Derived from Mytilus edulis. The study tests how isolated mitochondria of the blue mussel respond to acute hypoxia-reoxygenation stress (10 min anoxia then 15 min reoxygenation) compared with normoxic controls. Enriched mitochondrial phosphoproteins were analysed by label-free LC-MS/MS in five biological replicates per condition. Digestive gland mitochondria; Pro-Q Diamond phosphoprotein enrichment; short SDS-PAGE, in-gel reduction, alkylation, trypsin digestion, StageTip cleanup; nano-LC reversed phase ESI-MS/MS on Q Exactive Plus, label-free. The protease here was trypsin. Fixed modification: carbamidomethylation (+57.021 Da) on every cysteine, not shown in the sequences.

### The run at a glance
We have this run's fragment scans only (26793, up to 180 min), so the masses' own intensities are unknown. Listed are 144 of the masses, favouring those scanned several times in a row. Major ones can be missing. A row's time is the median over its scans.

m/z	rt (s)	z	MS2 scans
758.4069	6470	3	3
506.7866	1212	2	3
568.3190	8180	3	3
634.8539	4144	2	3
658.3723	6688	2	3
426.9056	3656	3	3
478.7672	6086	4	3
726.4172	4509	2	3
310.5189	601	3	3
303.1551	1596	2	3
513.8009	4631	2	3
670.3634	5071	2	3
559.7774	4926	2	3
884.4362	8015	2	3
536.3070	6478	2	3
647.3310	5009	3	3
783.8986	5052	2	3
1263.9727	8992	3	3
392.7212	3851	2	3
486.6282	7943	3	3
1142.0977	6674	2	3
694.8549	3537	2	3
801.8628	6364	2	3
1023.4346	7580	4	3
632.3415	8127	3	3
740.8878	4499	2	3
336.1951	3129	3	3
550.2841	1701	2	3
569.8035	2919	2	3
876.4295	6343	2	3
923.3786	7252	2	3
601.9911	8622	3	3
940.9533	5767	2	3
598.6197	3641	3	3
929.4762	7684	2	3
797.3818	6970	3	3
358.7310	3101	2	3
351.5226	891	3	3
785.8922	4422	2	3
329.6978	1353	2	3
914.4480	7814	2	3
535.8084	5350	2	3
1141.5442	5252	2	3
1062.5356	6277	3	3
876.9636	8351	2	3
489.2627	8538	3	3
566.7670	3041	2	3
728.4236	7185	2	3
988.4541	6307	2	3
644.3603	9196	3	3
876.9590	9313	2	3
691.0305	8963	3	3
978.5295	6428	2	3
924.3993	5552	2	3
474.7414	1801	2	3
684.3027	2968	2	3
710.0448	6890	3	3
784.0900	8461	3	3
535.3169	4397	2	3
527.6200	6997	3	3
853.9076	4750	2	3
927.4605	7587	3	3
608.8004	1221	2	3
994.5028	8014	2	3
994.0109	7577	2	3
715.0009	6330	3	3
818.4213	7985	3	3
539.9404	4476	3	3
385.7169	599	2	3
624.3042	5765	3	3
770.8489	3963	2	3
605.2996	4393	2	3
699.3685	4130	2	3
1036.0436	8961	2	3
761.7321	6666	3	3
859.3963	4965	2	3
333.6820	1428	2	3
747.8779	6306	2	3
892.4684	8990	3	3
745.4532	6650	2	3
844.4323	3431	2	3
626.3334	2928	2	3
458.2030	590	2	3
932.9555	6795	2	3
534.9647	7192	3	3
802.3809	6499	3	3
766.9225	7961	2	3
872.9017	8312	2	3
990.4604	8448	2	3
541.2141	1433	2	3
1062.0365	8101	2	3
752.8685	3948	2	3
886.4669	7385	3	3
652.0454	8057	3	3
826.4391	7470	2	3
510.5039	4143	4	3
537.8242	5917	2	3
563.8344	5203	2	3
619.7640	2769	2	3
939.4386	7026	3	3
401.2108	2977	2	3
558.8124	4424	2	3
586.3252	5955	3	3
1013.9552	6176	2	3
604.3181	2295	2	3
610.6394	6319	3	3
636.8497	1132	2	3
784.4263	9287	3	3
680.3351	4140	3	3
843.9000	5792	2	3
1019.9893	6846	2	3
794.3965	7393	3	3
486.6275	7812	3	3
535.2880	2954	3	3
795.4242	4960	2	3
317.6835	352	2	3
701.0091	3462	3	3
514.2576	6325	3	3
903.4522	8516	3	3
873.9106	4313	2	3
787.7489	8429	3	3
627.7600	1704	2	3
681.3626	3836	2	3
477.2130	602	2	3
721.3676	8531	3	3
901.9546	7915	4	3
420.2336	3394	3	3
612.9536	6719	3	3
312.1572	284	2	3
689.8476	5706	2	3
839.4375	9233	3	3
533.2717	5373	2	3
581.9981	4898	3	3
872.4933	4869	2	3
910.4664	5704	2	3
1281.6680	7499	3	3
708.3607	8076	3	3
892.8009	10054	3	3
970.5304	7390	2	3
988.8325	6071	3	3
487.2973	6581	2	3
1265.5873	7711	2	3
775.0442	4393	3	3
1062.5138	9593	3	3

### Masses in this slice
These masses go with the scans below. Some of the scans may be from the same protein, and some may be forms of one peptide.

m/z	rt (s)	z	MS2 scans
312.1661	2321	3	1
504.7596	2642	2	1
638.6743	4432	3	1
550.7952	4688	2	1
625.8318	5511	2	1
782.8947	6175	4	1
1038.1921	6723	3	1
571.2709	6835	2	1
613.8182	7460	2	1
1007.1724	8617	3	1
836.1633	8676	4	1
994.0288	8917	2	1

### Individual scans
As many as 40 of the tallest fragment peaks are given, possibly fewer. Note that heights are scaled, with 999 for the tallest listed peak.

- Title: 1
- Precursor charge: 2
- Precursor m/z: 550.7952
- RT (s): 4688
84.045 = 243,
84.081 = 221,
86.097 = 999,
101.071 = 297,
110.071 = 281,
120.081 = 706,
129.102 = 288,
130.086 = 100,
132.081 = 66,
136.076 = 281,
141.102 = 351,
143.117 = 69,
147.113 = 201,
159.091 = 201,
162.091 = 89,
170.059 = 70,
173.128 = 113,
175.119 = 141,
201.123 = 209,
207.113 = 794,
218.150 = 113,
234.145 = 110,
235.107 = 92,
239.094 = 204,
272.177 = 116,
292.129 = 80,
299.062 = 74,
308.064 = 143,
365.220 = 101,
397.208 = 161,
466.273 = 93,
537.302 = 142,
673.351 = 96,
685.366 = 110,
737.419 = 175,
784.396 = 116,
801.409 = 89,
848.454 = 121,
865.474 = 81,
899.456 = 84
Sequence: IWQYIYSK
Confidence: 99%
Source protein: ACTR1 (MEDL_5321, A0A8S3Q404)
Assigned peaks: imm L/I at 86.097, imm Q at 101.071, y1-H2O at 129.102, imm Y at 136.076, imm Q-NH3 at 84.045, imm K-NH3 at 84.081, imm W at 159.091, y1 at 147.113, y3 at 397.208, a2 at 272.177, y2 at 234.145, y1-NH3 at 130.086, y5 at 673.351, y6 at 801.409

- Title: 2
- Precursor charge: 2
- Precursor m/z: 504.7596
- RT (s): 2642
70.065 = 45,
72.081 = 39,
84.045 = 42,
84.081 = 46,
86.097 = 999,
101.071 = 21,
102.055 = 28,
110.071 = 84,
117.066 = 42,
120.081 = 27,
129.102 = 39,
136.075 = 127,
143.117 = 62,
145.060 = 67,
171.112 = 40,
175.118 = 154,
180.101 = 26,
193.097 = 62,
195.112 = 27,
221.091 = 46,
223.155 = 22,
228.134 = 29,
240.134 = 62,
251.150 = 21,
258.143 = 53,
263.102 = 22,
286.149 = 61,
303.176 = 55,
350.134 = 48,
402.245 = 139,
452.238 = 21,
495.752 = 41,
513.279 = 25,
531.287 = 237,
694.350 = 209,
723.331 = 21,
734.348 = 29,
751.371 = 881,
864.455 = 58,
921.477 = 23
Sequence: SGLGYEVQR
Confidence: 99%
Source protein: Calponin-homology (CH) domain-containing protein (MEDL_63466, A0A8S3VAN8)
Assigned peaks: imm L/I at 86.097, y6 at 751.371, y4 at 531.287, y5 at 694.350, y1 at 175.118, y3 at 402.245, imm Y at 136.075, b2 at 145.060, int(GL-CO) at 143.117, b3-H2O at 240.134, int(GY-CO) at 193.097, y2-NH3 at 286.149, y7 at 864.455, y2 at 303.176, b3 at 258.143, int(GYE) at 350.134, int(GY) at 221.091, a2 at 117.066, imm E-H2O at 84.045, p-H2O++ at 495.752, int(GL) at 171.112, imm V at 72.081, int(VQ) at 228.134, y6-NH3 at 734.348, imm E at 102.055, y4-H2O at 513.279, y8 at 921.477, y8-H2O++ at 452.238, imm Q at 101.071

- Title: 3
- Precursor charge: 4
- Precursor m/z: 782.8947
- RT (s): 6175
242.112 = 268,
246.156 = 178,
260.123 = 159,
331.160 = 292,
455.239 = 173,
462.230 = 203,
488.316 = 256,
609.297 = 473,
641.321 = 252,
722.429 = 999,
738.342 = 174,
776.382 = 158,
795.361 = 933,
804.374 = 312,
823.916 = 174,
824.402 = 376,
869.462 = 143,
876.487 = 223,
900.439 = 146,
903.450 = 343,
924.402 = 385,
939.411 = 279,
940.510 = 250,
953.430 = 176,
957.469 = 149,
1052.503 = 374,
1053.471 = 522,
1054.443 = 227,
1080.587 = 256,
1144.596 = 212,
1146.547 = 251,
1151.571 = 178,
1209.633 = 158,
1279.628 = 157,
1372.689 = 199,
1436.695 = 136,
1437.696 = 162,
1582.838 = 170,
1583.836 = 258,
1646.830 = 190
Sequence: TTGAVLDSGDGVTHAVPIYEGFAM[Oxidation]PHSIIR isolated at M+1
Confidence: 90%
Source protein: ACTR1 (MEDL_5321, A0A8S3Q404)
Assigned peaks: y6 at 722.429, b4 at 331.160, b3-H2O at 242.112, y14-CH4SO iso1 at 1583.836, y10-CH4SO at 1080.587, y4 at 488.316, y8 at 940.510, y10 at 1144.596, y12-CH4SO at 1372.689, y14 at 1646.830, y14++ at 823.916, y14-CH4SO at 1582.838, y12 iso1 at 1437.696, b3 at 260.123, y11-CH4SO at 1209.633, y7 at 869.462, y12 at 1436.695

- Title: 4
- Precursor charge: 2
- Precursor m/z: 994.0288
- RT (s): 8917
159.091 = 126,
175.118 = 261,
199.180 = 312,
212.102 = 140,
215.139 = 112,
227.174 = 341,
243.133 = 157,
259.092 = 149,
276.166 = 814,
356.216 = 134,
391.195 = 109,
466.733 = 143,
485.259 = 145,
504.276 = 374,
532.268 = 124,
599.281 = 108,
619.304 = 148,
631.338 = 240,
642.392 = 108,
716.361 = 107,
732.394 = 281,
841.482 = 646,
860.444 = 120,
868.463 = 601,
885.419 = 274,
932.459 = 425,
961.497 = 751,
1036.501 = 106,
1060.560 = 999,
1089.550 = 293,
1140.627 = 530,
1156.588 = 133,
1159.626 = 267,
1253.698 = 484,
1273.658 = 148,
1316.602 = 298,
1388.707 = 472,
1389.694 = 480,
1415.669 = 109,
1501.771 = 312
Sequence: LLEELDNVVTQLDLDTR isolated at M+1
Confidence: 99%
Source protein: EXOC1 (MEDL_20366, A0A8S3RHU5)
Assigned peaks: y9 at 1060.560, y2 at 276.166, y8 at 961.497, y12 at 1388.707, y4 at 504.276, b2 at 227.174, a2 at 199.180, y13 at 1501.771, y6 at 732.394, y10 at 1159.626, y1 at 175.118, int(LE) at 243.133, int(EE) at 259.092, y11 at 1273.658, y5 at 619.304, b4 at 485.259, b3 at 356.216, y7 at 860.444, int(LE-CO) at 215.139, y3 at 391.195

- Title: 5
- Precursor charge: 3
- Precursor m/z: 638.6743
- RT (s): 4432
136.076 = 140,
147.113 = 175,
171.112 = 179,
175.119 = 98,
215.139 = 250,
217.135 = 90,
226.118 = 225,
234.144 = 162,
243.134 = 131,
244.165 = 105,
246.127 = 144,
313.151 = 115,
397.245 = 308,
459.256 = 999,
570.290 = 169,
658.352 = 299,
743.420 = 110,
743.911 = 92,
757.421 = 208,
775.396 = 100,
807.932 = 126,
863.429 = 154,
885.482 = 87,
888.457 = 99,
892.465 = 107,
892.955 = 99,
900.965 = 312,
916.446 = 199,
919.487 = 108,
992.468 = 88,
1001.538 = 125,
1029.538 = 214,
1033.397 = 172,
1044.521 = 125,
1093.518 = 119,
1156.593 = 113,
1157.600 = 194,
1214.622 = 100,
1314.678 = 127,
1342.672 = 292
Sequence: LGEESRPFLQVAQPQSK
Confidence: 99%
Source protein: SLC16A14 (MEDL_10389, A0A8S3QJI9)
Assigned peaks: y4 at 459.256, y16++ at 900.965, y6 at 658.352, int(QP) at 226.118, b9 at 1029.538, y7 at 757.421, b8 at 916.446, b10 at 1157.600, b2 at 171.112, y1 at 147.113, y5-NH3 at 570.290, y2 at 234.144, y14++ at 807.932, a9 at 1001.538, int(PQS) at 313.151, y13++ at 743.420, a8 at 888.457, y8 at 885.482

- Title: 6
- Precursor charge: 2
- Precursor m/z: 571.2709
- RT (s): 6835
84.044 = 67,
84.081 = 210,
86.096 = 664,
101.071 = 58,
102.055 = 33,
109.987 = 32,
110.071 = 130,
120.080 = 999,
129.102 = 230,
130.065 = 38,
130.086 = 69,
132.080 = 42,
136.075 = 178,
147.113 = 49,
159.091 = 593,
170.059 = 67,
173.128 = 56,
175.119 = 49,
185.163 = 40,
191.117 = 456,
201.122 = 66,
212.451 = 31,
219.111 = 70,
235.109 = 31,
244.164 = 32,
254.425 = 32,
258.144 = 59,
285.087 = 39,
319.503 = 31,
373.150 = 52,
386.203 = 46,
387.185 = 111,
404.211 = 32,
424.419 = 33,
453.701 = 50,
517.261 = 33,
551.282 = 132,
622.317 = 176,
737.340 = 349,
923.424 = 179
Sequence: AFWDAFQEK
Confidence: 99%
Source protein: T-complex protein 11 X-linked protein 1 (MEDL_66612, A0A8S3VCE6)
Assigned peaks: imm F at 120.080, imm W at 159.091, a2 at 191.117, y6 at 737.340, y1-H2O at 129.102, imm K-NH3 at 84.081, y7 at 923.424, y5 at 622.317, y4 at 551.282, b3-H2O at 387.185, b2 at 219.111, y1-NH3 at 130.086, imm E-H2O at 84.044, y2-H2O at 258.144, imm Q at 101.071, int(WDA) at 373.150, y7-NH3++ at 453.701, y1 at 147.113, y3-H2O at 386.203, imm E at 102.055, y3 at 404.211

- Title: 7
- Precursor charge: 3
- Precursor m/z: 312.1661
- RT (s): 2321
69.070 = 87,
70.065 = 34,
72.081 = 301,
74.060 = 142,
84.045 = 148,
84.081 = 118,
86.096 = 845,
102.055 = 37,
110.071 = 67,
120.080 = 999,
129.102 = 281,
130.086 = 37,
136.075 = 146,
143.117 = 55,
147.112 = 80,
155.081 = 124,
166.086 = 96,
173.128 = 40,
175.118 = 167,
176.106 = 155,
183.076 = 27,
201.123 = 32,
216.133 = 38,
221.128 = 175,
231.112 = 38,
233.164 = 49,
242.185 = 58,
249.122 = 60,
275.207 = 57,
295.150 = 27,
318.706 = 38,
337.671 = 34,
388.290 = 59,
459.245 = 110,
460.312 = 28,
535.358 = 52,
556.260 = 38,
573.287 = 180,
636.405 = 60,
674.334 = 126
Sequence: KTDIDTNK
Confidence: 80%
Source protein: C2H2-type domain-containing protein (MEDL_52026, A0A8S3UB24), if the peptide is right
Assigned peaks: imm L/I at 86.096, y1-H2O at 129.102, b5 at 573.287, y1++ at 74.060, b6 at 674.334, imm K-NH3 at 84.081, y1 at 147.112, b5-NH3 at 556.260, y1-NH3 at 130.086, b6++ at 337.671

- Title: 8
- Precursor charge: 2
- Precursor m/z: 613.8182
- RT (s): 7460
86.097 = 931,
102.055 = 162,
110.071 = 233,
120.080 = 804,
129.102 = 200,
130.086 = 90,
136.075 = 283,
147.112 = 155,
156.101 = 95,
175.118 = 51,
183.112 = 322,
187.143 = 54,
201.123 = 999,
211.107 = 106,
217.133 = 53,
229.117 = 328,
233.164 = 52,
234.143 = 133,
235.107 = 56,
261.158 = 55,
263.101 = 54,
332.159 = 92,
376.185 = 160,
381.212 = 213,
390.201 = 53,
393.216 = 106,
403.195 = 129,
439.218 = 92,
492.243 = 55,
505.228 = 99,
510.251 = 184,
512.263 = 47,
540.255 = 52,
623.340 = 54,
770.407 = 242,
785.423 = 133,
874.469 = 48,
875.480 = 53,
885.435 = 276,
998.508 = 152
Sequence: EVLDFIEFSK
Confidence: 99%
Source protein: EXOC1 (MEDL_20366, A0A8S3RHU5)
Assigned peaks: a2 at 201.123, imm L/I at 86.097, imm F at 120.080, b2 at 229.117, y7 at 885.435, y6 at 770.407, y3 at 381.212, y1-H2O at 129.102, y4 at 510.251, a1 at 102.055, int(LDF) at 376.185, y1 at 147.112, y8 at 998.508, y2 at 234.143, b2-H2O at 211.107, int(DFIE) at 505.228, b4-H2O at 439.218, y1-NH3 at 130.086, int(FS) at 235.107, int(FI) at 261.158, y4-H2O at 492.243, int(DF) at 263.101, y5 at 623.340, int(FIE) at 390.201, int(FI-CO) at 233.164

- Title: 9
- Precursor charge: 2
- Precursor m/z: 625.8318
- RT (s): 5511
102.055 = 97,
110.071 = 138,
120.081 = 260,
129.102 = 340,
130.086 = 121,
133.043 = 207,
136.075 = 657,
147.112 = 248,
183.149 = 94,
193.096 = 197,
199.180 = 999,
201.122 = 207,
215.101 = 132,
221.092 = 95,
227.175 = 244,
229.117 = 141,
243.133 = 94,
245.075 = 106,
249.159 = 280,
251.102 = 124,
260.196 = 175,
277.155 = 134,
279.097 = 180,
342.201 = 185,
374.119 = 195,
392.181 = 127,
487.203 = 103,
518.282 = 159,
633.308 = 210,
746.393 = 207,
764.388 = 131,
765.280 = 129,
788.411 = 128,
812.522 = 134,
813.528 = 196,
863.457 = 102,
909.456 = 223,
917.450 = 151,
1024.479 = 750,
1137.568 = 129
Sequence: IIDYIDEEIK
Confidence: 99%
Source protein: GDAP1 (MEDL_19872, A0A8S3REU8)
Assigned peaks: a2 at 199.180, y8 at 1024.479, imm Y at 136.075, y1-H2O at 129.102, int(YI-CO) at 249.159, y1 at 147.112, b2 at 227.175, y7 at 909.456, y5 at 633.308, y6 at 746.393, int(ID-CO) at 201.122, int(DEE) at 374.119, b3 at 342.201, int(DY) at 279.097, y2 at 260.196, y4 at 518.282, int(ID) at 229.117, int(YI) at 277.155, y9 at 1137.568, int(IDY) at 392.181, int(DY-CO) at 251.102, y1-NH3 at 130.086, int(DE) at 245.075, int(IDEE) at 487.203, imm E at 102.055, int(EI) at 243.133

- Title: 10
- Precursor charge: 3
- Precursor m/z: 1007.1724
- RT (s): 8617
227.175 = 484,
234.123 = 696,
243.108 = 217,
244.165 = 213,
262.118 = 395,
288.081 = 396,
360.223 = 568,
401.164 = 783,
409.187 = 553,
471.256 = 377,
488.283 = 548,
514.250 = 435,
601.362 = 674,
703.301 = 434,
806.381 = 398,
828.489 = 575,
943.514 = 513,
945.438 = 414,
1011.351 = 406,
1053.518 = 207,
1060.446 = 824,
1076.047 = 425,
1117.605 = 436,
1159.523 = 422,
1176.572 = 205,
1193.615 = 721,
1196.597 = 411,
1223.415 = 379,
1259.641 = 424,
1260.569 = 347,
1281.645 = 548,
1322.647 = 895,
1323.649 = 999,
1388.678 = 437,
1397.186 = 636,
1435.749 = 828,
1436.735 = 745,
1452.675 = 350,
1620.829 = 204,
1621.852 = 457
Sequence: LLDDGINQAESIEGKLESYDNILQNVK isolated at M+1
Confidence: 70%
Alternative assignments: LLDDGIN[Deamidated]QAESIEGKLESYDNILQNVK, probability 15%
Source protein: EXOC1 (MEDL_20366, A0A8S3RHU5)
Assigned peaks for the first candidate: y11 iso1 at 1323.649, y11 at 1322.647, y12 at 1435.749, int(LDDG) at 401.164, b26++ at 1436.735, y10 at 1193.615, y5 at 601.362, y7 at 828.489, y3 at 360.223, y4 at 488.283, y23++ at 1281.645, y8 at 943.514, b2 at 227.175, b5 at 514.250, y21++ at 1196.597, int(DDG) at 288.081, y4-NH3 at 471.256, int(NQ) at 243.108, y10-NH3 at 1176.572, y14 at 1620.829

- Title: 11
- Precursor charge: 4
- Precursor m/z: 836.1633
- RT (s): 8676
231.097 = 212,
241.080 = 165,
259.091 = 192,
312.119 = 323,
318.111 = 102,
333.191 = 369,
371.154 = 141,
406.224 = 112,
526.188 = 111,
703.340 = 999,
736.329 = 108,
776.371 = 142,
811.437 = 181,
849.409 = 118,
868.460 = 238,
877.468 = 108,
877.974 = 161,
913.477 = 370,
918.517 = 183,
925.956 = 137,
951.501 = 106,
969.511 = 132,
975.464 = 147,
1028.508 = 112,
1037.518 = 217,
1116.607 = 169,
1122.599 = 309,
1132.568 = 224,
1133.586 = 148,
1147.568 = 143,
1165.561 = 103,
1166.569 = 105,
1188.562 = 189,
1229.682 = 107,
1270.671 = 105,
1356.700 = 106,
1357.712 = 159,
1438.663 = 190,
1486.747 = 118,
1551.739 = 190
Sequence: EEAAGTPTHVVNWVNAILGSEHDPIPGTDWK isolated at M+1
Confidence: 75%
Alternative assignments: EEAAGTPTHVVNWVN[Deamidated]AILGSEHDPIPGTDWK, probability 10%
Source protein: Calponin-homology (CH) domain-containing protein (MEDL_63466, A0A8S3VAN8)
Assigned peaks for the first candidate: y6 at 703.340, y8 at 913.477, y2 at 333.191, b3-H2O at 312.119, a2 at 231.097, b2 at 259.091, y13 at 1438.663, y14 at 1551.739, b12-H2O at 1188.562, b2-H2O at 241.080, y14++ at 776.371, int(PGTD) at 371.154, y9 at 1028.508, y10 iso1 at 1166.569, y10 at 1165.561

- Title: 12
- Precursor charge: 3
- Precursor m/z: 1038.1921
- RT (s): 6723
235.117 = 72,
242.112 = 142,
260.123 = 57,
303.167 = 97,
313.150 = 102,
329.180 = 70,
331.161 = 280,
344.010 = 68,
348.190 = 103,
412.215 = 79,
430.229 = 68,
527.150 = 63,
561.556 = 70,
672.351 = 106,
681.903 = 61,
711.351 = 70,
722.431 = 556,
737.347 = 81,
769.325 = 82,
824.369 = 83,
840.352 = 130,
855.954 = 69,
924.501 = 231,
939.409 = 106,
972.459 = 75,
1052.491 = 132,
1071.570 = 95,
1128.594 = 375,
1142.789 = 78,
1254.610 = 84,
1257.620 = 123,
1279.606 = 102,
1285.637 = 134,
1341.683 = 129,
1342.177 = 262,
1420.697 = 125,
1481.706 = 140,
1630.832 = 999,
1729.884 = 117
Sequence: TTGAVLDSGDGVTHAVPIYEGFAMPHSIIR isolated at M+1
Confidence: 90%
Source protein: ACTR1 (MEDL_5321, A0A8S3Q404)
Assigned peaks: y14 at 1630.832, y6 at 722.431, y10 at 1128.594, b4 at 331.161, y25++ iso1 at 1342.177, y8 at 924.501, b3-H2O at 242.112, b16 at 1481.706, y25++ at 1341.683, y12 at 1420.697, y11 at 1257.620, y15 at 1729.884, b4-H2O at 313.150, a4 at 303.167, y9 at 1071.570, b5-H2O at 412.215, int(PH) at 235.117, int(TGAV) at 329.180, b5 at 430.229, b3 at 260.123

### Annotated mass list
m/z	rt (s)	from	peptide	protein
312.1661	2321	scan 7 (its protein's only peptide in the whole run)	KTDIDTNK (uncertain)	C2H2-type domain-containing protein (A0A8S3UB24), if the peptide is right (rests on one peptide)
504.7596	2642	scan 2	SGLGYEVQR	Calponin-homology (CH) domain-containing protein (A0A8S3VAN8)
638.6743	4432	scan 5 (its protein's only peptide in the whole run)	LGEESRPFLQVAQPQSK	SLC16A14 (A0A8S3QJI9) (rests on one peptide)
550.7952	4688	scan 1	IWQYIYSK	ACTR1 (A0A8S3Q404)
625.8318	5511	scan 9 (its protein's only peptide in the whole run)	IIDYIDEEIK	GDAP1 (A0A8S3REU8) (rests on one peptide)
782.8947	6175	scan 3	TTGAVLDSGDGVTHAVPIYEGFAM[Oxidation]PHSIIR isolated at M+1	ACTR1 (A0A8S3Q404)
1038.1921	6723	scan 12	TTGAVLDSGDGVTHAVPIYEGFAMPHSIIR isolated at M+1	ACTR1 (A0A8S3Q404)
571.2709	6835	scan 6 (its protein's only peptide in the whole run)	AFWDAFQEK	T-complex protein 11 X-linked protein 1 (A0A8S3VCE6) (rests on one peptide)
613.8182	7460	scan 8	EVLDFIEFSK	EXOC1 (A0A8S3RHU5)
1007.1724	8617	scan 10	LLDDGINQAESIEGKLESYDNILQNVK isolated at M+1 (uncertain)	EXOC1 (A0A8S3RHU5)
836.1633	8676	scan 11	EEAAGTPTHVVNWVNAILGSEHDPIPGTDWK isolated at M+1 (uncertain)	Calponin-homology (CH) domain-containing protein (A0A8S3VAN8)
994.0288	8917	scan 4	LLEELDNVVTQLDLDTR isolated at M+1	EXOC1 (A0A8S3RHU5)

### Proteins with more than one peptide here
- Scans 1, 3 and 12: 2 peptides of ACTR1 (MEDL_5321, A0A8S3Q404). These scans cover residues 90-97 and 154-183 of its 372 residues.
- Scans 2 and 11: 2 peptides of Calponin-homology (CH) domain-containing protein (MEDL_63466, A0A8S3VAN8). These scans cover residues 8-16 and 25-55 of its 164 residues.
- Scans 4, 8 and 10: 3 peptides of EXOC1 (MEDL_20366, A0A8S3RHU5). These scans cover residues 254-280, 303-319 and 455-464 of its 591 residues.